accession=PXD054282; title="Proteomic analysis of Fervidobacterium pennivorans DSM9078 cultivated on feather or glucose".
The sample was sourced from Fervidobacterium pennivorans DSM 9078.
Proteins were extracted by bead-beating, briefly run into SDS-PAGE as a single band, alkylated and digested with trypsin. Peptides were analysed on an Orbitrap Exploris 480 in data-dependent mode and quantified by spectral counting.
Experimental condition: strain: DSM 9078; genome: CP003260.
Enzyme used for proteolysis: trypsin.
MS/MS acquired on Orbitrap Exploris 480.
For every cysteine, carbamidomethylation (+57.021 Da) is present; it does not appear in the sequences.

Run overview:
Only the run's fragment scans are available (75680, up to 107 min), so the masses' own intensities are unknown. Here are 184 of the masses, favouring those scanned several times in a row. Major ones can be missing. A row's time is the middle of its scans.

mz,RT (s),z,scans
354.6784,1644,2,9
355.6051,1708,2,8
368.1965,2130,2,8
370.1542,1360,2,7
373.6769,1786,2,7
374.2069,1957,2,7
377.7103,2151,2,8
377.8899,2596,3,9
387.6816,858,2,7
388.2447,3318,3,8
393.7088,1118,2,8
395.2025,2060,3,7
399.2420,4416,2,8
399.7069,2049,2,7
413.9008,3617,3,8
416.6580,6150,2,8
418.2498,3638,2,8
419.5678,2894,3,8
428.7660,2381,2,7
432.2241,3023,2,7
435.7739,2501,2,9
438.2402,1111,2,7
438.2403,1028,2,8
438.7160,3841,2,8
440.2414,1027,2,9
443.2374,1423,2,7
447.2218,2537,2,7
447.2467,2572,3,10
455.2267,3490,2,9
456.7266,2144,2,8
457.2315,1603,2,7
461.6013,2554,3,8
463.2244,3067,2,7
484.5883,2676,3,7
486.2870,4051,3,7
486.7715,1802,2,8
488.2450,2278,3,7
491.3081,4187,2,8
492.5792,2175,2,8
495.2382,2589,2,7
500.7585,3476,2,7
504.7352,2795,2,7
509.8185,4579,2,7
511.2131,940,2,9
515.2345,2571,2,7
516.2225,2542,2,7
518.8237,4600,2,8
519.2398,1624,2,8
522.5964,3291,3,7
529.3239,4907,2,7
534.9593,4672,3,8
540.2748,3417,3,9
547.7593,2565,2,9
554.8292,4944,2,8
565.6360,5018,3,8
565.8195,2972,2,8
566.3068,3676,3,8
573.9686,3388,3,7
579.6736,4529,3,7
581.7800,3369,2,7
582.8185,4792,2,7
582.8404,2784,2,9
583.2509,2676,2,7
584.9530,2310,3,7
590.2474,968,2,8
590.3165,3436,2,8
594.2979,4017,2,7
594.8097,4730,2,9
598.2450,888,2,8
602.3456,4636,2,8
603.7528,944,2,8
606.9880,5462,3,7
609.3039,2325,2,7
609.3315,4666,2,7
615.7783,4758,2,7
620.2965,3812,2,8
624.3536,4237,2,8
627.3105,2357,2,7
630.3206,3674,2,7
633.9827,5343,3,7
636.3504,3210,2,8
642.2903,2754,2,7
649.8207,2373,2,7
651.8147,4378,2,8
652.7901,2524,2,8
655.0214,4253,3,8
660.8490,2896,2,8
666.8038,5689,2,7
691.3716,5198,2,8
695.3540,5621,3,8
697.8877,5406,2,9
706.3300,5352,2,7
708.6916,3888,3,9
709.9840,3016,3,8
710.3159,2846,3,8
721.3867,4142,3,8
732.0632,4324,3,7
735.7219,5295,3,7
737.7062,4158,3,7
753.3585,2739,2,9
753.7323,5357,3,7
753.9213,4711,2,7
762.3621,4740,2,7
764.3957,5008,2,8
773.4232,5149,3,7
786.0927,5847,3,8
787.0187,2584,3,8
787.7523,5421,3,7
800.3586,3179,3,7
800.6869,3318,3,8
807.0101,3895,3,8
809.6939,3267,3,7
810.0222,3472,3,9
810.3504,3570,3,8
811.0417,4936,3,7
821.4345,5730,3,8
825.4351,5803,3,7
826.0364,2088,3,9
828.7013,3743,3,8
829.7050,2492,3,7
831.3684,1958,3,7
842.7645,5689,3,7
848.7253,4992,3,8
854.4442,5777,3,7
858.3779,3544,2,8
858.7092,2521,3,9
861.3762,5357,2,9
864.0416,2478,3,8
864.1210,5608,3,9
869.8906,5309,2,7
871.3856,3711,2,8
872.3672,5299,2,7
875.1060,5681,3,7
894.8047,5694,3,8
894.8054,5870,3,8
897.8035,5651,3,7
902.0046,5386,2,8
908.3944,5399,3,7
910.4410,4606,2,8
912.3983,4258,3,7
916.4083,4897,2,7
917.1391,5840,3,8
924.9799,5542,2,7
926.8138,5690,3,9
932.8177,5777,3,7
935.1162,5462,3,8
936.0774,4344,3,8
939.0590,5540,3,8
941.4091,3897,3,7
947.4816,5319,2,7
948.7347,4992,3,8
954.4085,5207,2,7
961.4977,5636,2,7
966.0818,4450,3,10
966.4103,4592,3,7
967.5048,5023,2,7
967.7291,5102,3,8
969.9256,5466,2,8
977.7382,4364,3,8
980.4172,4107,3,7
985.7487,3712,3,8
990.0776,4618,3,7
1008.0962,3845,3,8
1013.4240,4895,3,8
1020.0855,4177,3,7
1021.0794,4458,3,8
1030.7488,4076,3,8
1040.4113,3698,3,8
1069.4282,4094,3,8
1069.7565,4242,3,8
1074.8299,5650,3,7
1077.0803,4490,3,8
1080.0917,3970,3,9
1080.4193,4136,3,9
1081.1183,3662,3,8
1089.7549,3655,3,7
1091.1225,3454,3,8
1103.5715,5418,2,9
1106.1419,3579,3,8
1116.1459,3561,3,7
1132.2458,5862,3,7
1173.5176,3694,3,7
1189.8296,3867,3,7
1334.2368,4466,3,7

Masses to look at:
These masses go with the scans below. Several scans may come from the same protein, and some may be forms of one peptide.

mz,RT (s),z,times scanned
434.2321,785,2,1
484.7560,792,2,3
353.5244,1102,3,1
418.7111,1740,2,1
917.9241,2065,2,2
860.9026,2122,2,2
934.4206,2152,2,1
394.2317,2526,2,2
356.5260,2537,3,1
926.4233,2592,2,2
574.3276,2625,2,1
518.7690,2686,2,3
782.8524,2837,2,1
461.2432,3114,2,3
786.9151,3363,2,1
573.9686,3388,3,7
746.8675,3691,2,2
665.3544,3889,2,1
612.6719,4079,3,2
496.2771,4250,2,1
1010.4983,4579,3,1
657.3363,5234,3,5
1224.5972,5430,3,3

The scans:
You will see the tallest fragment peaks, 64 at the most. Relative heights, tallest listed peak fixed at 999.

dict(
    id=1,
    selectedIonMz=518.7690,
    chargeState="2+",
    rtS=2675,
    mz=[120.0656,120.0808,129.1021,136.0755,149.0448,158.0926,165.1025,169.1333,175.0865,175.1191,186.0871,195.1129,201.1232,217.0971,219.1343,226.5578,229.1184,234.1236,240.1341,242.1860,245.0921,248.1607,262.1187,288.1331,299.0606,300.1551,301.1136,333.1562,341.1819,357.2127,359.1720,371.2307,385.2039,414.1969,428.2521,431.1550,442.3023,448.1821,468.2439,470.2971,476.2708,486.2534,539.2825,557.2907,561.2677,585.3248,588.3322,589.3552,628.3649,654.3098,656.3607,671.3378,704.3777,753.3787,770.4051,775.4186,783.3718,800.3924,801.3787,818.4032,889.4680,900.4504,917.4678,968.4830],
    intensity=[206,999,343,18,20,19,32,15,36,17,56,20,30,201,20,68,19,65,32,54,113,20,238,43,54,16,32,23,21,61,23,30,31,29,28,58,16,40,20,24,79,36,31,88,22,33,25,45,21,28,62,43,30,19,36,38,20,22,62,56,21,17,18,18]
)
Peak labels: y(1) +T at 120.0656, y(2) +V at 219.1343, y(4) +KE at 476.2708, y(5) +I at 589.3552, y(6) +D at 704.3777, y(7) +A at 775.4186, y(8) +N at 889.4680, b(2) +FN at 262.1187, b(3) +A at 333.1562, b(4) +D at 448.1821, b(5) +I at 561.2677, b(7) +KE at 818.4032, b(8) +V at 917.4678, y(2)-H2O at 201.1232, b(2)-NH3 at 245.0921, b(4)-NH3 at 431.1550, b(7)-H2O at 800.3924, b(7)-NH3 at 801.3787, b(8)-NH3 at 900.4504, a(2) at 234.1236, internal NA-CO at 158.0926, internal NA at 186.0871, internal DI at 229.1184, internal IK at 242.1860, internal ADI at 300.1551, internal NAD at 301.1136, internal DIK at 357.2127, internal IKE at 371.2307, internal NADI at 414.1969, internal ADIK at 428.2521, internal IKEV at 470.2971, internal DIKE at 486.2534, Imm-F at 120.0808
Proposed peptide: FNADIKEVT (confidence 0.99)

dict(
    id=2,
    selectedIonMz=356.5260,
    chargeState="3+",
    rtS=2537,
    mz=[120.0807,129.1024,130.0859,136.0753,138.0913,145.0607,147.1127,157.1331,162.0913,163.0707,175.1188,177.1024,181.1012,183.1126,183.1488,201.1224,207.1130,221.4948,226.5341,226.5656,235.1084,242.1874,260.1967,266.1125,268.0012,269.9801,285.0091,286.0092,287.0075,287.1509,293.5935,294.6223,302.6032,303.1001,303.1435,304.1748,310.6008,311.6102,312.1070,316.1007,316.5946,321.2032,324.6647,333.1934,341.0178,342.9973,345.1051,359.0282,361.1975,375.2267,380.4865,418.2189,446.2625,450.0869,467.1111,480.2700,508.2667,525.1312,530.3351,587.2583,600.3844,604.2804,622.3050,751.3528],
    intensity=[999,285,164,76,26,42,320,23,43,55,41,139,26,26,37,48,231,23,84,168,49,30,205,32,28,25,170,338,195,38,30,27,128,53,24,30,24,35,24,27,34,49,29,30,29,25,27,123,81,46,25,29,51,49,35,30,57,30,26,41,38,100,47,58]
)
Peak labels: y(1) +K at 147.1127, y(2) +I at 260.1967, y(3) +D at 375.2267, y(4) +A at 446.2625, b(3) +GFR at 361.1975, b(3)^2+ at 181.1012, b(4) +F at 508.2667, b(5) +N at 622.3050, y(1)-H2O at 129.1024, y(1)-NH3 at 130.0859, y(2)-H2O at 242.1874, b(5)-NH3^2+ at 303.1435, a(2) at 177.1024, a(4) at 480.2700, internal RFN at 418.2189, Imm-F at 120.0807
Proposed peptide: GFRFNADIK (confidence 0.99)

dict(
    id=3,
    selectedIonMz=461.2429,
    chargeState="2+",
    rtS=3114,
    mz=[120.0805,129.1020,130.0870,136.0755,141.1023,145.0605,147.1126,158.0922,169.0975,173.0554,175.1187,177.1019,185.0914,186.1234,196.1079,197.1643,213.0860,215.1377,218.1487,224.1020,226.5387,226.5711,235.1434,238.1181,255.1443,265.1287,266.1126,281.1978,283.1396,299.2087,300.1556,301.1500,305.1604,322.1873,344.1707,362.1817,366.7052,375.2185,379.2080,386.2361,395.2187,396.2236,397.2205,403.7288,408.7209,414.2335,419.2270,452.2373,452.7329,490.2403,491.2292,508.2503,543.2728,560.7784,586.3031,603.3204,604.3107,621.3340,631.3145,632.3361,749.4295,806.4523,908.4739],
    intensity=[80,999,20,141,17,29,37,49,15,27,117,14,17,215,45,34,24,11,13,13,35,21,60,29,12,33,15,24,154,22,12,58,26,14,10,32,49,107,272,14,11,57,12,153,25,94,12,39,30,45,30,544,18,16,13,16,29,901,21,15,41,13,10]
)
Peak labels: y(1) +R at 175.1187, y(2) +F at 322.1873, y(3) +G at 379.2080, y(4) +E at 508.2503, y(5) +L at 621.3340, y(6) +K at 749.4295, y(6)^2+ at 375.2185, y(7) +G at 806.4523, y(7)^2+ at 403.7288, b(2) +DG at 173.0554, b(3) +K at 301.1500, b(4) +L at 414.2335, b(5) +E at 543.2728, y(1)-NH3 at 158.0922, y(2)-NH3 at 305.1604, y(3)-NH3 at 362.1817, y(4)-H2O at 490.2403, y(4)-NH3 at 491.2292, y(5)-H2O at 603.3204, y(5)-NH3 at 604.3107, y(6)-NH3^2+ at 366.7052, y(7)-NH3^2+ at 395.2187, b(3)-H2O at 283.1396, b(4)-H2O at 396.2236, a(2) at 145.0605, a(4) at 386.2361, parent-H2O^2+ at 452.2373, parent-NH3^2+ at 452.7329, internal GK at 186.1234, internal GKL at 299.2087, internal LEG at 300.1556, Imm-F at 120.0805
Proposed peptide: DGKLEGFR (confidence 0.99)

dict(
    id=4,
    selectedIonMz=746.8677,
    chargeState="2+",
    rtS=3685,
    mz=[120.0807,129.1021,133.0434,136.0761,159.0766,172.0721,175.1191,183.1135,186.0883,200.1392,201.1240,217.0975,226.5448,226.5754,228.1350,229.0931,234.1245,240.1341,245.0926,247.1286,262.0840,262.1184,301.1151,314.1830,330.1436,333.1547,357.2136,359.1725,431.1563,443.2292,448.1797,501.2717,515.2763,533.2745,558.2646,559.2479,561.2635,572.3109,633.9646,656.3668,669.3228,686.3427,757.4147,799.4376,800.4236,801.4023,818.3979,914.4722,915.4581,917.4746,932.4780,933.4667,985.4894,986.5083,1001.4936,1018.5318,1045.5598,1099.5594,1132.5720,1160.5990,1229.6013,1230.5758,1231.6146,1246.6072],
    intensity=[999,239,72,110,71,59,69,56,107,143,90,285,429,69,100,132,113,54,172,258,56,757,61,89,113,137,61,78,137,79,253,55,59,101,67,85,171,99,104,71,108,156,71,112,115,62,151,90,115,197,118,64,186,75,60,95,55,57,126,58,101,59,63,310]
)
Relative to scan 1, the neutral mass is about 456.20 Da heavier. Shared peaks include scan 1's b(2), b(3), b(4), b(5), b(7) and b(8). Moved by the same mass: that scan's y(4) to 932.4780 (y(9) here), y(5) to 1045.5598 (y(10) here), y(6) to 1160.5990 (y(11) here), y(7) to 1231.6146 (y(12) here).
Peak labels: y(2) +ID at 247.1286, y(9) at 932.4780, y(10) +I at 1045.5598, y(11) +D at 1160.5990, y(12) +A at 1231.6146, b(2) +FN at 262.1184, b(3) +A at 333.1547, b(4) +D at 448.1797, b(5) +I at 561.2635, b(7) +KE at 818.3979, b(8) +V at 917.4746, b(9) +T at 1018.5318, b(11) +GG at 1132.5720, b(12) +N at 1246.6072, y(9)-H2O at 914.4722, y(9)-NH3 at 915.4581, b(2)-NH3 at 245.0926, b(4)-NH3 at 431.1563, b(9)-NH3 at 1001.4936, b(11)-NH3^2+ at 558.2646, b(12)-NH3 at 1229.6013, a(2) at 234.1245, a(5) at 533.2745, internal TG at 159.0766, internal GN at 172.0721, internal VT-H2O at 183.1135, internal NA at 186.0883, internal NI-CO at 200.1392, internal VT at 201.1240, internal NI at 228.1350, internal GGN at 229.0931, internal NAD at 301.1151, internal TGGN at 330.1436, internal DIK at 357.2136, Imm-F at 120.0807
Proposed peptide: FNADIKEVTGGNID (confidence 0.99)

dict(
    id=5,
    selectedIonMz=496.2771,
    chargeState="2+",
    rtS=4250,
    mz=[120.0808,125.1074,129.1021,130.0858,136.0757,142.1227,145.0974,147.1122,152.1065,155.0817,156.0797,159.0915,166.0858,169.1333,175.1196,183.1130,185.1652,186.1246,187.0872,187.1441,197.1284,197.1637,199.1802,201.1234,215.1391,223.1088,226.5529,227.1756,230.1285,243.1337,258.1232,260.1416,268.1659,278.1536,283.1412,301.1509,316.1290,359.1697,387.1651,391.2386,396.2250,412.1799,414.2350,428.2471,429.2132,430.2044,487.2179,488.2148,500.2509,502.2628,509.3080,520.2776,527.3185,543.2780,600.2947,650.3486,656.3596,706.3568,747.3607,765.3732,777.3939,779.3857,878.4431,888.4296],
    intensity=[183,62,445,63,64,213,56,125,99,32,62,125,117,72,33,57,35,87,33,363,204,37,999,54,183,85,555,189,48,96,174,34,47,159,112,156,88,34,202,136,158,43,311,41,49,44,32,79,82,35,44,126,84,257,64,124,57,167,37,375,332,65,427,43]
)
Peak labels: y(1) +F at 166.0858, y(2) +G at 223.1088, y(6) at 650.3486, y(7) +D at 765.3732, b(2) +LL at 227.1756, b(5) +DGK at 527.3185, y(7)-H2O at 747.3607, b(5)-H2O at 509.3080, a(2) at 199.1802, internal DGK at 301.1509, internal LDGK at 414.2350, internal GKLE at 428.2471, Imm-F at 120.0808
Proposed peptide: LLDGKLEGF (confidence 0.70)

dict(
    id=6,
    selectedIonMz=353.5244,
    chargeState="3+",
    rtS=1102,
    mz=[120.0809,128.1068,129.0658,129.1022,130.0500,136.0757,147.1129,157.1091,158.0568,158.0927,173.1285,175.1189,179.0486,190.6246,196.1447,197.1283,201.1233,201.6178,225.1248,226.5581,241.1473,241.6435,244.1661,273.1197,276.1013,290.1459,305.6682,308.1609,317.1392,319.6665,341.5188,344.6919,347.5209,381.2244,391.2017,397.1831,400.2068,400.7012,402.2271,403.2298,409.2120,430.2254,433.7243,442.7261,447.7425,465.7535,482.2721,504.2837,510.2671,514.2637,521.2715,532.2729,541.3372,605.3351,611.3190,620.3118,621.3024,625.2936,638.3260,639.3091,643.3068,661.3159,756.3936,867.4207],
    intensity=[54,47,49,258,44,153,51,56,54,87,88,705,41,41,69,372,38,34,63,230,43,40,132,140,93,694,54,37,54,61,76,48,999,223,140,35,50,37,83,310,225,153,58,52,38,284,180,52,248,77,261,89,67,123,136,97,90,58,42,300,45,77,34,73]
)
Peak labels: y(1) +R at 175.1189, y(2) +D at 290.1459, y(3) +I at 403.2298, y(4) +E at 532.2729, y(5) +E at 661.3159, y(6)^2+ +R at 409.2120, y(7)^2+ +L at 465.7535, b(7)^2+ at 442.7261, y(1)-H2O at 157.1091, y(1)-NH3 at 158.0927, y(2)-NH3 at 273.1197, y(4)-H2O at 514.2637, y(5)-H2O at 643.3068, y(6)-H2O^2+ at 400.2068, y(6)-NH3^2+ at 400.7012, b(2)-NH3 at 225.1248, b(3)-NH3 at 381.2244, b(3)-H2O^2+ at 190.6246, b(4)-NH3 at 510.2671, b(5)-H2O at 638.3260, b(5)-NH3 at 639.3091, b(5)-H2O^2+ at 319.6665, b(7)-NH3 at 867.4207, b(7)-H2O^2+ at 433.7243, parent-H2O^3+ at 347.5209
Proposed peptide: QLREEIDR (confidence 0.99)

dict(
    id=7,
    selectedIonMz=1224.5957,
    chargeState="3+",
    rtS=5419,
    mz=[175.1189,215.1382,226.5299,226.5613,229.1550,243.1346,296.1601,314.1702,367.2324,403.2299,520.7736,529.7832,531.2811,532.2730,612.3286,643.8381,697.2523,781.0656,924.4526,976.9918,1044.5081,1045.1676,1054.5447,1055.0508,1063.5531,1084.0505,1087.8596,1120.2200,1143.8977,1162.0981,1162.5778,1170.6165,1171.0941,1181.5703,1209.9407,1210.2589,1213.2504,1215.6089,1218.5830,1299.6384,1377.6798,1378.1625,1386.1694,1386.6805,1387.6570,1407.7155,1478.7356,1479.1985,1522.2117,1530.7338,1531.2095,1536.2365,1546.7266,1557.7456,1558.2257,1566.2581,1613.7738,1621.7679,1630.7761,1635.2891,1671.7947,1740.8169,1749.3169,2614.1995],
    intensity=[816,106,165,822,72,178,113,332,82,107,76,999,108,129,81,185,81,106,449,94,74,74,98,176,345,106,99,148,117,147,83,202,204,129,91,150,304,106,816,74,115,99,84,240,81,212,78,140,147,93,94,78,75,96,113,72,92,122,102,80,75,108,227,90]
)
Compared with scan 6, the neutral mass is about 2613.21 Da heavier. Shared peaks include that scan's y(1), y(3) and y(4). Moved by the same mass, divided by the ion's charge: that scan's b(7)^2+ to 1749.3169 (b(31)^2+ here).
Peak labels: y(1) +R at 175.1189, y(3) +ID at 403.2299, y(4) +E at 532.2730, y(8)^2+ at 529.7832, y(10)^2+ +LD at 643.8381, y(17)^2+ at 1063.5531, y(19)^2+ +VD at 1170.6165, y(23)^2+ at 1386.1694, y(26)^2+ +SSD at 1530.7338, y(27)^2+ +A at 1566.2581, b(2) +EL at 243.1346, b(3) +A at 314.1702, b(6) +VQA at 612.3286, b(24) at 2614.1995, b(29)^2+ at 1635.2891, b(31)^2+ +ID at 1749.3169, y(8)-H2O^2+ at 520.7736, y(16)-NH3^2+ at 976.9918, y(17)-H2O^2+ at 1054.5447, y(17)-NH3^2+ at 1055.0508, y(19)-NH3^2+ at 1162.0981, y(23)-NH3^2+ at 1377.6798, y(26)-NH3^2+ at 1522.2117, y(27)-NH3^2+ at 1557.7456, y(28)-NH3^2+ at 1621.7679, b(3)-H2O at 296.1601, b(31)-NH3^2+ at 1740.8169, a(2) at 215.1382, parent-H2O^3+ at 1218.5830, y(23)^2+ isotope at 1386.6805
Proposed peptide: ELAVQASSDTNTDVDRNQIQAELDQLREEIDR (confidence 0.90)

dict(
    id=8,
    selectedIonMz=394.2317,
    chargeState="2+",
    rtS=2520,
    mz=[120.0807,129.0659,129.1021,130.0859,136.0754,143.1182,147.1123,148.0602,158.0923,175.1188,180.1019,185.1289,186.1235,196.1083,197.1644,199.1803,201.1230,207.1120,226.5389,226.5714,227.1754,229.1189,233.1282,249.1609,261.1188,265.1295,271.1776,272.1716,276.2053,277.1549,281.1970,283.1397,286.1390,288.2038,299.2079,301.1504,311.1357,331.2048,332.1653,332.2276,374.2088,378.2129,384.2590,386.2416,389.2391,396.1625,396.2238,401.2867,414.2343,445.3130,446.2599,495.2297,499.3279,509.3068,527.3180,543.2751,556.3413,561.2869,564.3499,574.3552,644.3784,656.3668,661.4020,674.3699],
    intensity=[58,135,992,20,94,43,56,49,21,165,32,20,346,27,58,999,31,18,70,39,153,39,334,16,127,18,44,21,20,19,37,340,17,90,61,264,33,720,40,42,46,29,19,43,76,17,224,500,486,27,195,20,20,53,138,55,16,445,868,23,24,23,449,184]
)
Peak labels: y(1) +E at 148.0602, y(3) +KL at 389.2391, y(4) +G at 446.2599, y(5) +D at 561.2869, y(6) +L at 674.3699, b(2) +LL at 227.1754, b(5) +DGK at 527.3180, y(5)-H2O at 543.2751, y(6)-H2O at 656.3668, b(5)-H2O at 509.3068, a(2) at 199.1803, internal LDG at 286.1390, internal GKL at 299.2079, internal DGK at 301.1504, internal LDGK at 414.2343
Proposed peptide: LLDGKLE (confidence 0.99)

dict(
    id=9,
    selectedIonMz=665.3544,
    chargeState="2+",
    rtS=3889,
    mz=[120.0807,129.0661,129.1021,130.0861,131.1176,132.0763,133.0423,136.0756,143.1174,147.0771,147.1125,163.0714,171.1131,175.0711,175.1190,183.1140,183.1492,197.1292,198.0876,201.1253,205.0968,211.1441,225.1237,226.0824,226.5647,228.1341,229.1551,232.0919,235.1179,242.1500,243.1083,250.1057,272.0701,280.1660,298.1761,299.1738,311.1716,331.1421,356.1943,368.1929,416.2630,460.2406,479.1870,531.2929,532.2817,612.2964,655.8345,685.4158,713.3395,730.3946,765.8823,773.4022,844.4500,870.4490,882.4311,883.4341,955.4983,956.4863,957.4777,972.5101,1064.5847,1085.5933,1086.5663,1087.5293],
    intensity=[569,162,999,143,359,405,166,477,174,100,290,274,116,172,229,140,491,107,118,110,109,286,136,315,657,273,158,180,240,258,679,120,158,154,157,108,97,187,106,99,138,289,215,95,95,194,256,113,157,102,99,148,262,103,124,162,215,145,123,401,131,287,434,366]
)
Peak labels: y(1) +R at 175.1190, y(3) +QL at 416.2630, y(4) +D at 531.2929, y(7) +AEL at 844.4500, y(8) +Q at 972.5101, y(9) +I at 1085.5933, b(2) +NQ at 243.1083, b(3) +I at 356.1943, b(2)-NH3 at 226.0824, parent-NH3^2+ at 655.8345
Proposed peptide: NQIQAELDQLR at M+2 (confidence 0.99)

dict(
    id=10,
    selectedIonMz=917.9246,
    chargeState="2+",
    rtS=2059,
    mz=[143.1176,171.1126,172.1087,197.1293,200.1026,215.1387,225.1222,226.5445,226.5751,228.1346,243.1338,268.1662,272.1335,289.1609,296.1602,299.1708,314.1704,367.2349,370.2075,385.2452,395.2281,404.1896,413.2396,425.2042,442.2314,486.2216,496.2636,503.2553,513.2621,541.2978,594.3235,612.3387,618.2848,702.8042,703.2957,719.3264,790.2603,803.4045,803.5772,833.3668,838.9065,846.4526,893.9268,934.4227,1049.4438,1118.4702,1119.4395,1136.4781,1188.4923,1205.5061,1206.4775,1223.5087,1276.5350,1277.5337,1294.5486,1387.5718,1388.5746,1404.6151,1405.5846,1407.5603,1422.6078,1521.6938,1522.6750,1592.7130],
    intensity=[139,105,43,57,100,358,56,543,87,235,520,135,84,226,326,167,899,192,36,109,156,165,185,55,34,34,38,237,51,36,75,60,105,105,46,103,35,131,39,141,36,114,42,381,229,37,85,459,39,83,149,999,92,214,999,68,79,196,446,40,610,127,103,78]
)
Relative to scan 7, the neutral mass is about 1836.93 Da lighter. The peaks in common include scan 7's b(2), b(3) and b(6).
Peak labels: y(2) +RN at 289.1609, y(3) +D at 404.1896, y(4) +V at 503.2553, y(5) +D at 618.2848, y(6) +T at 719.3264, y(7) +N at 833.3668, y(8) +T at 934.4227, y(9) +D at 1049.4438, y(10) +S at 1136.4781, y(11) +S at 1223.5087, y(12) +A at 1294.5486, y(13) +Q at 1422.6078, y(14) +V at 1521.6938, y(15) +A at 1592.7130, b(2) +EL at 243.1338, b(3) +A at 314.1704, b(4) +V at 413.2396, b(5) +Q at 541.2978, b(6) +A at 612.3387, y(2)-NH3 at 272.1335, y(10)-H2O at 1118.4702, y(10)-NH3 at 1119.4395, y(11)-H2O at 1205.5061, y(11)-NH3 at 1206.4775, y(12)-H2O at 1276.5350, y(12)-NH3 at 1277.5337, y(13)-H2O at 1404.6151, y(13)-NH3 at 1405.5846, y(13)-H2O^2+ at 702.8042, y(13)-NH3^2+ at 703.2957, b(2)-H2O at 225.1222, b(3)-H2O at 296.1602, b(4)-H2O at 395.2281, b(6)-H2O at 594.3235, a(2) at 215.1387, a(4) at 385.2452, internal AV-CO at 143.1176, internal AV at 171.1126, internal QA-CO at 172.1087, internal QA at 200.1026, internal VQ at 228.1346, internal AVQ at 299.1708, internal AVQA at 370.2075
Proposed peptide: ELAVQASSDTNTDVDRN (confidence 0.99)

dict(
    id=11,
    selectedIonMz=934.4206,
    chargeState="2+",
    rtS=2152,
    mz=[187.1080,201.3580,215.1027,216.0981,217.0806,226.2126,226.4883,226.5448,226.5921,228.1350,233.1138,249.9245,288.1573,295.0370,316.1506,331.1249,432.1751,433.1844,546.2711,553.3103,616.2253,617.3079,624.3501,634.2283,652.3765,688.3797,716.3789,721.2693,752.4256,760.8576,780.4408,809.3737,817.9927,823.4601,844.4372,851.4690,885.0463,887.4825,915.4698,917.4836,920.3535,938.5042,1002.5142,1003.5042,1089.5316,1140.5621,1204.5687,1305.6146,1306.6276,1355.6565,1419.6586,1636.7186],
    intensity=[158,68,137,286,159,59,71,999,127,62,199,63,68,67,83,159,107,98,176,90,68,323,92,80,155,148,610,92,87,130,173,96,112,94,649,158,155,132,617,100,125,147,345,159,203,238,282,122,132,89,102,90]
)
Peak labels: y(2) +VD at 233.1138, b(3) +M[Oxidation]RE at 433.1844, b(4) +L at 546.2711, b(5) +A at 617.3079, b(6) +V at 716.3789, b(7) +Q at 844.4372, b(8) +A at 915.4698, b(9) +S at 1002.5142, b(10) +S at 1089.5316, b(11) +D at 1204.5687, b(12) +T at 1305.6146, b(13) +N at 1419.6586, b(14)^2+ +T at 760.8576, y(2)-H2O at 215.1027, b(5)-CH4SO at 553.3103, b(6)-CH4SO at 652.3765, b(7)-CH4SO at 780.4408, b(9)-CH4SO at 938.5042, b(11)-CH4SO at 1140.5621, b(13)-CH4SO at 1355.6565, b(15)-H2O^2+ at 809.3737, a(6) at 688.3797, a(8) at 887.4825, internal TN at 216.0981, internal DT at 217.0806, internal VQ at 228.1350, internal TDV at 316.1506, internal DTN at 331.1249, internal DTNT at 432.1751, b(12) isotope at 1306.6276
Proposed peptide: M[Oxidation]RELAVQASSDTNTDVD (confidence 0.99)

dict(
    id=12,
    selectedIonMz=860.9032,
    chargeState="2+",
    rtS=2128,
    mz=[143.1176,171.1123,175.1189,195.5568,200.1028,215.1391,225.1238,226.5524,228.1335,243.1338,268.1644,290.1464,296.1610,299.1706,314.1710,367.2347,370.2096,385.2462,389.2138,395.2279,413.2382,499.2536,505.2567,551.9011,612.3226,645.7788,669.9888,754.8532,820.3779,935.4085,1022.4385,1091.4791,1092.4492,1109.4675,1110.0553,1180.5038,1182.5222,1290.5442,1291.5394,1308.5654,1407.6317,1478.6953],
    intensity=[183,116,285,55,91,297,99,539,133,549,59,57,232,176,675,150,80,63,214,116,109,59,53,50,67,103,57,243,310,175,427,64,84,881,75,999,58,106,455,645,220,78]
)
Relative to scan 10, the neutral mass is about 114.04 Da lighter. Shared peaks include that scan's b(2), b(3) and b(4). Moved by the same mass: that scan's y(2) to 175.1189 (y(1) here), y(3) to 290.1464 (y(2) here), y(4) to 389.2138 (y(3) here), y(8) to 820.3779 (y(7) here), y(9) to 935.4085 (y(8) here).
Peak labels: y(1) +R at 175.1189, y(2) +D at 290.1464, y(3) +V at 389.2138, y(7) at 820.3779, y(8) +D at 935.4085, y(9) +S at 1022.4385, y(10) +S at 1109.4675, y(11) +A at 1180.5038, y(12) +Q at 1308.5654, y(13) +V at 1407.6317, b(2) +EL at 243.1338, b(3) +A at 314.1710, b(4) +V at 413.2382, y(10)-NH3 at 1092.4492, y(12)-H2O at 1290.5442, y(12)-NH3 at 1291.5394, y(12)-H2O^2+ at 645.7788, b(2)-H2O at 225.1238, b(3)-H2O at 296.1610, b(4)-H2O at 395.2279, a(2) at 215.1391, a(4) at 385.2462, internal AV-CO at 143.1176, internal AV at 171.1123, internal QA at 200.1028, internal VQ at 228.1335, internal AVQ at 299.1706, internal AVQA at 370.2096
Proposed peptide: ELAVQASSDTNTDVDR (confidence 0.99)

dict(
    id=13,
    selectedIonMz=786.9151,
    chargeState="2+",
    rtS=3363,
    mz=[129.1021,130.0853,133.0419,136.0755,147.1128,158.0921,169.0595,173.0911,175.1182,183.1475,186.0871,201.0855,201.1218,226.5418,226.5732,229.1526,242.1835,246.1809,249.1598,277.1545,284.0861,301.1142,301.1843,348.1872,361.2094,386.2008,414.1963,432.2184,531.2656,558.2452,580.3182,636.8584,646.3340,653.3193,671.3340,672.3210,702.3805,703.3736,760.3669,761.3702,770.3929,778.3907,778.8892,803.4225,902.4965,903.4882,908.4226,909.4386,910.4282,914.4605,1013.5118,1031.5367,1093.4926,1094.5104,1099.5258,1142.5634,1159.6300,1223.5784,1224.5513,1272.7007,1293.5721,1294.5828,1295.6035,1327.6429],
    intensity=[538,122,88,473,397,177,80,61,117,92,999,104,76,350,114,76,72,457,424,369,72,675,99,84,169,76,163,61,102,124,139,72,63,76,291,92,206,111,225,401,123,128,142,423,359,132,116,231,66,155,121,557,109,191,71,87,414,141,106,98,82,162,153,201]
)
Peak labels: y(1) +K at 147.1128, y(2) +V at 246.1809, y(3) +D at 361.2094, y(7) at 702.3805, y(8) +T at 803.4225, y(9) +V at 902.4965, y(10) +E at 1031.5367, y(11) +K at 1159.6300, y(11)^2+ at 580.3182, y(12) +I at 1272.7007, y(12)^2+ at 636.8584, b(2) +NA at 186.0871, b(3) +D at 301.1142, b(4) +I at 414.1963, b(6) +KE at 671.3340, b(7) +V at 770.3929, b(11) at 1099.5258, b(13) +ID at 1327.6429, y(1)-H2O at 129.1021, y(1)-NH3 at 130.0853, y(2)-NH3 at 229.1526, y(10)-H2O at 1013.5118, b(2)-NH3 at 169.0595, b(3)-NH3 at 284.0861, b(6)-H2O at 653.3193, a(2) at 158.0921, a(4) at 386.2008, parent-NH3^2+ at 778.3907, internal VT at 201.1218, internal IK at 242.1835, parent-NH3^2+ isotope at 778.8892
Proposed peptide: NADIKEVTGGNIDVK (confidence 0.99)

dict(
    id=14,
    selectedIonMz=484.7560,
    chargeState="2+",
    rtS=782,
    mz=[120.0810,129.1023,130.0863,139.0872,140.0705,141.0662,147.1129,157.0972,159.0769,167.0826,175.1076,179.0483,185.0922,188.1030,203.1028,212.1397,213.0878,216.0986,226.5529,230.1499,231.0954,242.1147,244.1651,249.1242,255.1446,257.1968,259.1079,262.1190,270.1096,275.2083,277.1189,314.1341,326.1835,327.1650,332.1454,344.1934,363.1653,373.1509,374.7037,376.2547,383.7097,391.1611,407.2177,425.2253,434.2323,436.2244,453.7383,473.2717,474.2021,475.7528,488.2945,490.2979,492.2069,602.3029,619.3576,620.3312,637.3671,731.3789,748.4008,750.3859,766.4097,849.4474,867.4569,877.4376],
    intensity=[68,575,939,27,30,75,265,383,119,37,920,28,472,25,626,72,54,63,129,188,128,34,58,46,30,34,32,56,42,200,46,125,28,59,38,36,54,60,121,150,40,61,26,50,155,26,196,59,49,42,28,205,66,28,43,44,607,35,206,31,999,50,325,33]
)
Peak labels: y(1) +K at 147.1129, y(2) +K at 275.2083, y(3) +T at 376.2547, y(4) +N at 490.2979, y(5) +F at 637.3671, y(6) +E at 766.4097, y(6)^2+ at 383.7097, y(7) +T at 867.4569, y(7)^2+ at 434.2323, b(2) +TT at 203.1028, b(3) +E at 332.1454, y(1)-H2O at 129.1023, y(1)-NH3 at 130.0863, y(2)-H2O at 257.1968, y(4)-NH3 at 473.2717, y(5)-H2O at 619.3576, y(6)-H2O at 748.4008, y(6)-H2O^2+ at 374.7037, y(7)-H2O at 849.4474, y(7)-H2O^2+ at 425.2253, b(2)-H2O at 185.0922, b(3)-H2O at 314.1341, a(2) at 175.1076, parent-H2O^2+ at 475.7528, internal NT-CO at 188.1030, internal TK-H2O at 212.1397, internal TE-H2O at 213.0878, internal NT at 216.0986, internal TK at 230.1499, internal TE at 231.0954, internal EF-CO at 249.1242, internal EF-H2O at 259.1079, internal FN at 262.1190, internal EF at 277.1189, internal NTK-H2O at 326.1835, internal NTK at 344.1934, internal FNT at 363.1653, internal EFN-H2O at 373.1509, internal EFN at 391.1611, internal TEFN at 492.2069, Imm-F at 120.0810
Proposed peptide: TTEFNTKK (confidence 0.99)

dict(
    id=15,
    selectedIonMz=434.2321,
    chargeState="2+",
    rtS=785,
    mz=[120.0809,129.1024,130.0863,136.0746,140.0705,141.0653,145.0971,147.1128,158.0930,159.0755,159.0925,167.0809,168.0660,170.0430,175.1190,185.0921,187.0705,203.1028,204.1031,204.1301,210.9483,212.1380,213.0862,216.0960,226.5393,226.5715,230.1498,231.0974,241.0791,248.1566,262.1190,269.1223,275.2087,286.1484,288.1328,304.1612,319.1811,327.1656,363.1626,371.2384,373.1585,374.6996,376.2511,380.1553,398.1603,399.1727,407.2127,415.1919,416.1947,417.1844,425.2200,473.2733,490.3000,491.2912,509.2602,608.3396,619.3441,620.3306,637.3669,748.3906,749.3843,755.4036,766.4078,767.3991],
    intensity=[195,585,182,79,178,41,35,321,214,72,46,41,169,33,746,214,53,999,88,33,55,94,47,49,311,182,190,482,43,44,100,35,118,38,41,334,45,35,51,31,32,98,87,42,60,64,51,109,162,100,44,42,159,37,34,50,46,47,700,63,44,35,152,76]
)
Against scan 14, this peptide measures about 101.05 Da lighter. Recurring here: that scan's y(1), y(2), y(3), y(4), y(5) and y(6). Moved by the same mass: that scan's b(3) to 231.0974 (b(2) here).
Peak labels: y(1) +K at 147.1128, y(2) +K at 275.2087, y(3) +T at 376.2511, y(4) +N at 490.3000, y(5) +F at 637.3669, y(5)^2+ at 319.1811, y(6) +E at 766.4078, b(2) +TE at 231.0974, y(1)-H2O at 129.1024, y(1)-NH3 at 130.0863, y(4)-NH3 at 473.2733, y(5)-NH3 at 620.3306, y(6)-H2O at 748.3906, y(6)-NH3 at 749.3843, y(6)-H2O^2+ at 374.6996, b(2)-H2O at 213.0862, a(2) at 203.1028, parent-H2O^2+ at 425.2200, internal TK-H2O at 212.1380, internal NT at 216.0960, internal TK at 230.1498, internal FN at 262.1190, Imm-F at 120.0809
Proposed peptide: TEFNTKK (confidence 0.99)

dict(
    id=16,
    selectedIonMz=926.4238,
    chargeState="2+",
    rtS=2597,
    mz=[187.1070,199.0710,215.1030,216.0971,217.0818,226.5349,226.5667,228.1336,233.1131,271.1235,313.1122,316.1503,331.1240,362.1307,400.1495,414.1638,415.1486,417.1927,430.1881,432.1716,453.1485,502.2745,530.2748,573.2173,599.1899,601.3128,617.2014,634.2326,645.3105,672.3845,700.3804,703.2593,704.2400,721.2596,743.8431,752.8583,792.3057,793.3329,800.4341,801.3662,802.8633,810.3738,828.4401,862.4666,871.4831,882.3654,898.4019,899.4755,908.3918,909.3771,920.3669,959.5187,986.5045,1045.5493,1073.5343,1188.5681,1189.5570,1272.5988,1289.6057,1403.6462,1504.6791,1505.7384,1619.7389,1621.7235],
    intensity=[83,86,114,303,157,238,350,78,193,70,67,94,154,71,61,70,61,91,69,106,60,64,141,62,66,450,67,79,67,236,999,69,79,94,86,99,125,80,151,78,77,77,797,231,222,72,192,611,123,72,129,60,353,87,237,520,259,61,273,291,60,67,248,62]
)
Relative to scan 11, the neutral mass is about 15.99 Da lighter. Shared peaks include scan 11's y(2). Shifted by that mass: scan 11's b(3) to 417.1927, b(4) to 530.2748, b(5) to 601.3128, b(6) to 700.3804, b(7) to 828.4401.
Peak labels: y(2) +VD at 233.1131, b(3) +MRE at 417.1927, b(4) +L at 530.2748, b(5) +A at 601.3128, b(6) +V at 700.3804, b(7) +Q at 828.4401, b(8) +A at 899.4755, b(9) +S at 986.5045, b(10) +S at 1073.5343, b(11) +D at 1188.5681, b(12) +T at 1289.6057, b(12)^2+ at 645.3105, b(13) +N at 1403.6462, b(14) +T at 1504.6791, b(14)^2+ at 752.8583, b(15) +D at 1619.7389, b(15)^2+ at 810.3738, y(2)-H2O at 215.1030, b(2)-NH3 at 271.1235, b(12)-NH3 at 1272.5988, b(14)-H2O^2+ at 743.8431, b(15)-H2O^2+ at 801.3662, a(6) at 672.3845, a(8) at 871.4831, a(10) at 1045.5493, internal DT-H2O at 199.0710, internal TN at 216.0971, internal DT at 217.0818, internal VQ at 228.1336, internal DTN-H2O at 313.1122, internal TDV at 316.1503, internal DTN at 331.1240, internal DTNT at 432.1716
Proposed peptide: MRELAVQASSDTNTDVD (confidence 0.99)

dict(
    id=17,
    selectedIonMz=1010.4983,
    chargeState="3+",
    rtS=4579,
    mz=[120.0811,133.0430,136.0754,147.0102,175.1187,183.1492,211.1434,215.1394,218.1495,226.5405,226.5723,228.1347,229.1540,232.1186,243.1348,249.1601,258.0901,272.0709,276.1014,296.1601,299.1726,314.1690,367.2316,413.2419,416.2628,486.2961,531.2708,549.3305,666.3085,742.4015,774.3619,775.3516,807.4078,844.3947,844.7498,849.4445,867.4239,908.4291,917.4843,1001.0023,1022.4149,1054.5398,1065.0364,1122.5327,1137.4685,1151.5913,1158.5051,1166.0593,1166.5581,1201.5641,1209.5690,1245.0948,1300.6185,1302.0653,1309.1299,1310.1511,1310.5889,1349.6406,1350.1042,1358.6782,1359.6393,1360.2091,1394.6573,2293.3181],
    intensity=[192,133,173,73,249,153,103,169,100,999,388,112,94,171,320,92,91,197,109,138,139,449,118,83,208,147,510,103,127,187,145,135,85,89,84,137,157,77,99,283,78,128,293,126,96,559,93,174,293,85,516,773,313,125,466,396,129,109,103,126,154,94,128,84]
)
Compared with scan 7, the neutral mass is about 642.29 Da lighter. Recurring here: scan 7's b(2), b(3) and y(1). Moved by the same mass, divided by the ion's charge: that scan's y(17)^2+ to 742.4015 (y(12)^2+ here), y(23)^2+ to 1065.0364 (y(18)^2+ here), y(26)^2+ to 1209.5690 (y(21)^2+ here), y(27)^2+ to 1245.0948 (y(22)^2+ here).
Peak labels: y(1) +R at 175.1187, y(3) +QL at 416.2628, y(12)^2+ at 742.4015, y(14)^2+ +VD at 849.4445, y(18)^2+ at 1065.0364, y(19)^2+ +D at 1122.5327, y(20)^2+ +S at 1166.0593, y(21)^2+ +S at 1209.5690, y(22)^2+ +A at 1245.0948, y(23)^2+ +Q at 1309.1299, y(24)^2+ +V at 1358.6782, b(2) +EL at 243.1348, b(3) +A at 314.1690, b(4) +V at 413.2419, y(23)-NH3^2+ at 1300.6185, y(24)-H2O^2+ at 1349.6406, b(3)-H2O at 296.1601, a(2) at 215.1394, internal AVQ at 299.1726, y(20)^2+ isotope at 1166.5581
Proposed peptide: ELAVQASSDTNTDVDRNQIQAELDQLR (confidence 0.90)

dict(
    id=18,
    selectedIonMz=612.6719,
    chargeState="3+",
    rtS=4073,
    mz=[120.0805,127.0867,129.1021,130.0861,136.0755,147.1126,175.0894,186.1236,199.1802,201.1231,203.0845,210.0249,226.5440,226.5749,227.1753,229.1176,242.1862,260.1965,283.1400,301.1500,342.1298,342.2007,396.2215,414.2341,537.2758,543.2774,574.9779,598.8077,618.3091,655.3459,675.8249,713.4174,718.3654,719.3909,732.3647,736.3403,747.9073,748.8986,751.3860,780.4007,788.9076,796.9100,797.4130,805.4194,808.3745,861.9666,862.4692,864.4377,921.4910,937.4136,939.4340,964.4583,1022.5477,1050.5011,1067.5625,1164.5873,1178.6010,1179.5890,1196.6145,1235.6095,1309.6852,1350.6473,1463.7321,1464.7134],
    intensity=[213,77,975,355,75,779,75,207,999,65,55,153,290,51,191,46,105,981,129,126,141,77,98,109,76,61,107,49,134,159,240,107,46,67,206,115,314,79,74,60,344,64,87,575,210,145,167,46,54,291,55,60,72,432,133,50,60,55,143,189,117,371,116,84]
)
Peak labels: y(1) +K at 147.1126, y(2) +I at 260.1965, y(9) at 1067.5625, y(10) +E at 1196.6145, y(10)^2+ at 598.8077, y(11) +L at 1309.6852, y(11)^2+ at 655.3459, y(12)^2+ +K at 719.3909, y(13)^2+ +G at 747.9073, y(14)^2+ +D at 805.4194, y(15)^2+ +L at 861.9666, y(15)^3+ at 574.9779, b(2) +LL at 227.1753, b(3) +D at 342.2007, b(14)^2+ at 788.9076, y(1)-H2O at 129.1021, y(1)-NH3 at 130.0861, y(2)-H2O at 242.1862, y(5)-NH3 at 543.2774, y(10)-H2O at 1178.6010, y(10)-NH3 at 1179.5890, y(14)-NH3^2+ at 796.9100, b(14)-NH3^2+ at 780.4007, a(2) at 199.1802, internal GK at 186.1236, internal LD-CO at 201.1231, internal LD at 229.1176, internal DGK at 301.1500, internal LDGK at 414.2341, Imm-F at 120.0805, y(14)-NH3^2+ isotope at 797.4130, y(15)^2+ isotope at 862.4692
Proposed peptide: LLDGKLEGFRFNADIK (confidence 0.99)

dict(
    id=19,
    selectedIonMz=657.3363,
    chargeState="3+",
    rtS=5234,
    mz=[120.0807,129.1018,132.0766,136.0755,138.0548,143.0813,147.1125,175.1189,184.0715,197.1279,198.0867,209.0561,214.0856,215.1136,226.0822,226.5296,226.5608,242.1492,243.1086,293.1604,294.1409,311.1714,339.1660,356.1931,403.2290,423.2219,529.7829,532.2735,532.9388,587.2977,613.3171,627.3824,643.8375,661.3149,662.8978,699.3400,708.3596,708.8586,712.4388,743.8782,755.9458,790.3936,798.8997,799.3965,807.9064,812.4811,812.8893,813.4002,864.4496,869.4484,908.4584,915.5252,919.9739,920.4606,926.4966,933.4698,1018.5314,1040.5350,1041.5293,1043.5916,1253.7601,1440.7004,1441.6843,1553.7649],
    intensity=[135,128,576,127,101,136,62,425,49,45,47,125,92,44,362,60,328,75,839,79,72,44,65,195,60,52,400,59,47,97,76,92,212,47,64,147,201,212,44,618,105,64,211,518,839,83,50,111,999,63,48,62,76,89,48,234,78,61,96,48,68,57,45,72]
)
Relative to scan 6, the neutral mass is about 911.44 Da heavier. The peaks in common include scan 6's y(1), y(3), y(4) and y(5).
Peak labels: y(1) +R at 175.1189, y(3) +ID at 403.2290, y(4) +E at 532.2735, y(5) +E at 661.3149, y(8)^2+ +QLR at 529.7829, y(9)^2+ +D at 587.2977, y(10)^2+ +L at 643.8375, y(11)^2+ +E at 708.3596, y(12)^2+ +A at 743.8782, y(13)^2+ +Q at 807.9064, y(14)^2+ +I at 864.4496, b(2) +NQ at 243.1086, b(3) +I at 356.1931, y(8)-NH3 at 1041.5293, y(13)-H2O^2+ at 798.8997, y(15)-NH3^2+ at 919.9739, b(2)-NH3 at 226.0822, b(3)-NH3 at 339.1660, a(2) at 215.1136, internal QI at 242.1492, y(11)^2+ isotope at 708.8586
Proposed peptide: NQIQAELDQLREEIDR (confidence 0.99)

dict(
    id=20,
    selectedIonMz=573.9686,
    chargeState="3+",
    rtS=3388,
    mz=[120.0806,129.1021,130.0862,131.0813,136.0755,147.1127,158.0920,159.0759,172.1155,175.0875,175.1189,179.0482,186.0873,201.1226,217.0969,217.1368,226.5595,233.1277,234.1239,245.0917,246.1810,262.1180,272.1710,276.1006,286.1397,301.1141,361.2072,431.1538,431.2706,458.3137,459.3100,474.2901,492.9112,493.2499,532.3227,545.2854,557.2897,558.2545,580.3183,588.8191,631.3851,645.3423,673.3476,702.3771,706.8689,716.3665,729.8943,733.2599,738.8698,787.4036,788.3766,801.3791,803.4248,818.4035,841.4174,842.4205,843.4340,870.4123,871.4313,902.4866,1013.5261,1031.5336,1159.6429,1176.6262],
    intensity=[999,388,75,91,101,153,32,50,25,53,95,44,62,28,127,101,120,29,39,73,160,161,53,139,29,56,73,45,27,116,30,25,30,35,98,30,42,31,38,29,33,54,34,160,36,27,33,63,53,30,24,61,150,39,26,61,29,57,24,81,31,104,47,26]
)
Relative to scan 13, the neutral mass is about 147.07 Da heavier. The peaks in common include that scan's y(1), y(2), y(3), y(7), y(8), y(9), y(10) and y(11)^2+. Shifted by that mass: scan 13's b(6) to 818.4035 (b(7) here).
Peak labels: y(1) +K at 147.1127, y(2) +V at 246.1810, y(3) +D at 361.2072, y(4) +I at 474.2901, y(7) +GGN at 702.3771, y(8) +T at 803.4248, y(9) +V at 902.4866, y(10) +E at 1031.5336, y(11)^2+ +K at 580.3183, y(14)^2+ +ADI at 729.8943, b(2) +FN at 262.1180, b(7) at 818.4035, y(1)-H2O at 129.1021, y(1)-NH3 at 130.0862, y(10)-H2O at 1013.5261, b(2)-NH3 at 245.0917, b(4)-NH3 at 431.1538, b(7)-NH3 at 801.3791, a(2) at 234.1239, internal TG-CO at 131.0813, internal NA-CO at 158.0920, internal TG at 159.0759, internal NA at 186.0873, internal VT at 201.1226, internal NAD at 301.1141, Imm-F at 120.0806
Proposed peptide: FNADIKEVTGGNIDVK (confidence 0.99)

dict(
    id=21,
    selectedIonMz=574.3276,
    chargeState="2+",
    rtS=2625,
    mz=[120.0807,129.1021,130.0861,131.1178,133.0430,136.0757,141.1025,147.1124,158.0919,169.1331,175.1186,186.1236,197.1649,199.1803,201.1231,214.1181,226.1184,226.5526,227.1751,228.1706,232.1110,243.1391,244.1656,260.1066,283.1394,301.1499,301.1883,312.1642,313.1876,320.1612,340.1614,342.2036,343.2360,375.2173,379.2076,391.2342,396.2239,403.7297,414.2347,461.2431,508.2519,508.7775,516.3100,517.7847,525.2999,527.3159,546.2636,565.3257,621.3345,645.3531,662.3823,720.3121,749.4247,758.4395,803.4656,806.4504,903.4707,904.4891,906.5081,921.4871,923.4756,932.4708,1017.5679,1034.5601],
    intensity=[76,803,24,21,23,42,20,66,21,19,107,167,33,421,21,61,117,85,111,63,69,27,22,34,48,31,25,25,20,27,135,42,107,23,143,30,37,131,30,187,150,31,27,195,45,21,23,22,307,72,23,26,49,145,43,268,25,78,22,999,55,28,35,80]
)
Relative to scan 3, this peptide measures about 226.17 Da heavier. Recurring here: that scan's y(1), y(3), y(4), y(5), y(6), y(6)^2+, y(7) and y(7)^2+. Shifted by that mass: scan 3's b(3) to 527.3159 (b(5) here).
Peak labels: y(1) +R at 175.1186, y(3) +GF at 379.2076, y(4) +E at 508.2519, y(5) +L at 621.3345, y(6) +K at 749.4247, y(6)^2+ at 375.2173, y(7) +G at 806.4504, y(7)^2+ at 403.7297, y(8) +D at 921.4871, y(8)^2+ at 461.2431, y(9) +L at 1034.5601, y(9)^2+ at 517.7847, b(2) +LL at 227.1751, b(3) +D at 342.2036, b(5) +GK at 527.3159, y(1)-NH3 at 158.0919, y(8)-H2O at 903.4707, y(9)-H2O^2+ at 508.7775, a(2) at 199.1803, parent-H2O^2+ at 565.3257, internal GK at 186.1236, internal DGK at 301.1499, internal LDGK at 414.2347, Imm-F at 120.0807
Proposed peptide: LLDGKLEGFR (confidence 0.99)

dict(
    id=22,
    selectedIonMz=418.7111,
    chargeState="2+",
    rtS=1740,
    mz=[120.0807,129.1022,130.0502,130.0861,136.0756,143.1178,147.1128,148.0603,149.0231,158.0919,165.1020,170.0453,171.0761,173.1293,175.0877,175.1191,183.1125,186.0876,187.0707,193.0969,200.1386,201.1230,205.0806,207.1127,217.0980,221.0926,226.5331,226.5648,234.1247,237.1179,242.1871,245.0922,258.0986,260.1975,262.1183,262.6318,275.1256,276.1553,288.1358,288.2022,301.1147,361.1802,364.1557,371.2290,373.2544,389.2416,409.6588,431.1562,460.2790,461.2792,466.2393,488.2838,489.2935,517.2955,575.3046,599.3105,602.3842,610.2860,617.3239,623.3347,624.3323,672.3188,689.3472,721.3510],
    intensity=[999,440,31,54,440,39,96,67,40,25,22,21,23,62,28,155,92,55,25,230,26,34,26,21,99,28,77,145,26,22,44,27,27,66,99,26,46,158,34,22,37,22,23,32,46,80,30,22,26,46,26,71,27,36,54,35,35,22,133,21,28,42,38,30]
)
Compared with scan 1, this peptide measures about 200.12 Da lighter. Shared peaks include that scan's b(2). Shifted by that mass: that scan's y(4) to 276.1553 (y(2) here), y(5) to 389.2416 (y(3) here), y(7) to 575.3046 (y(5) here), y(8) to 689.3472 (y(6) here).
Peak labels: y(1) +E at 148.0603, y(2) +K at 276.1553, y(3) +I at 389.2416, y(5) +AD at 575.3046, y(6) +N at 689.3472, b(2) +FN at 262.1183, y(1)-H2O at 130.0502, y(3)-H2O at 371.2290, y(6)-NH3 at 672.3188, b(2)-NH3 at 245.0922, b(4)-NH3 at 431.1562, a(2) at 234.1247, internal NAD at 301.1147, Imm-F at 120.0807
Proposed peptide: FNADIKE (confidence 0.95)

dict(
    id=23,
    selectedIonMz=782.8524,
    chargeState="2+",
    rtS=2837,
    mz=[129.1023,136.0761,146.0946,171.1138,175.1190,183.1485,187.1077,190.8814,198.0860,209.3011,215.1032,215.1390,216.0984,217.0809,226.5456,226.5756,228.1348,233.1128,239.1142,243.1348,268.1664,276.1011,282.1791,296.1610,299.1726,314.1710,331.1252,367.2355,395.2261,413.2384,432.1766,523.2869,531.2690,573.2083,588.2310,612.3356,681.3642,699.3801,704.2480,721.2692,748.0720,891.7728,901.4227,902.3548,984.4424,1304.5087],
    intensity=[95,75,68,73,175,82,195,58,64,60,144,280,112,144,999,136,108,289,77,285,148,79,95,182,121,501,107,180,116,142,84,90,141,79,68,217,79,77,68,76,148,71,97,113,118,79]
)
Relative to scan 12, this peptide measures about 156.10 Da lighter. The peaks in common include scan 12's b(2), b(3) and b(4). Moved by the same mass: that scan's y(3) to 233.1128 (y(2) here).
Peak labels: y(2) +VD at 233.1128, b(2) +EL at 243.1348, b(3) +A at 314.1710, b(4) +V at 413.2384, b(6) +QA at 612.3356, b(9) +SSD at 901.4227, y(2)-H2O at 215.1032, b(3)-H2O at 296.1610, b(4)-H2O at 395.2261, b(5)-H2O at 523.2869, b(7)-H2O at 681.3642, a(2) at 215.1390, internal AVQ at 299.1726, internal DTN at 331.1252
Proposed peptide: ELAVQASSDTNTDVD (confidence 0.99)

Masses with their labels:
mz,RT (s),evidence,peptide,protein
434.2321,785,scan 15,TEFNTKK,Flagellin (H9UEF6)
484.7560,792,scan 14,TTEFNTKK,Flagellin (H9UEF6)
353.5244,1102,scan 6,QLREEIDR,Flagellin (H9UEF6)
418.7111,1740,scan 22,FNADIKE,Flagellin (H9UEF6)
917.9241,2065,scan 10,ELAVQASSDTNTDVDRN,Flagellin (H9UEF6)
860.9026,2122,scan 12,ELAVQASSDTNTDVDR,Flagellin (H9UEF6)
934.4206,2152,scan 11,M[Oxidation]RELAVQASSDTNTDVD,Flagellin (H9UEF6)
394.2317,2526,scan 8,LLDGKLE,Flagellin (H9UEF6)
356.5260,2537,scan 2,GFRFNADIK,Flagellin (H9UEF6)
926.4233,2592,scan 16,MRELAVQASSDTNTDVD,Flagellin (H9UEF6)
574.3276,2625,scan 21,LLDGKLEGFR,Flagellin (H9UEF6)
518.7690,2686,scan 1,FNADIKEVT,Flagellin (H9UEF6)
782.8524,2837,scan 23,ELAVQASSDTNTDVD,Flagellin (H9UEF6)
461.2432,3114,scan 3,DGKLEGFR,Flagellin (H9UEF6)
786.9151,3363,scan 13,NADIKEVTGGNIDVK,Flagellin (H9UEF6)
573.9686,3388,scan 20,FNADIKEVTGGNIDVK,Flagellin (H9UEF6)
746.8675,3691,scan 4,FNADIKEVTGGNID,Flagellin (H9UEF6)
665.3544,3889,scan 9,NQIQAELDQLR at M+2,Flagellin (H9UEF6)
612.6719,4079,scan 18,LLDGKLEGFRFNADIK,Flagellin (H9UEF6)
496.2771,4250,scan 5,LLDGKLEGF (uncertain),"Flagellin (H9UEF6), if the peptide is right"
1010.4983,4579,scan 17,ELAVQASSDTNTDVDRNQIQAELDQLR,Flagellin (H9UEF6)
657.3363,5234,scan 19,NQIQAELDQLREEIDR,Flagellin (H9UEF6)
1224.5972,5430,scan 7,ELAVQASSDTNTDVDRNQIQAELDQLREEIDR,Flagellin (H9UEF6)

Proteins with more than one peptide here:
- Scans 1, 2, 3, 4, 6, 7, 8, 9, 10, 11, 12, 13, 14, 15, 16, 17, 18, 19, 20, 21, 22 and 23: 21 peptides of Flagellin (Ferpe_1849, H9UEF6). These scans cover residues 90-123 and 127-160 of its 388 residues. Scan 5 may belong here too.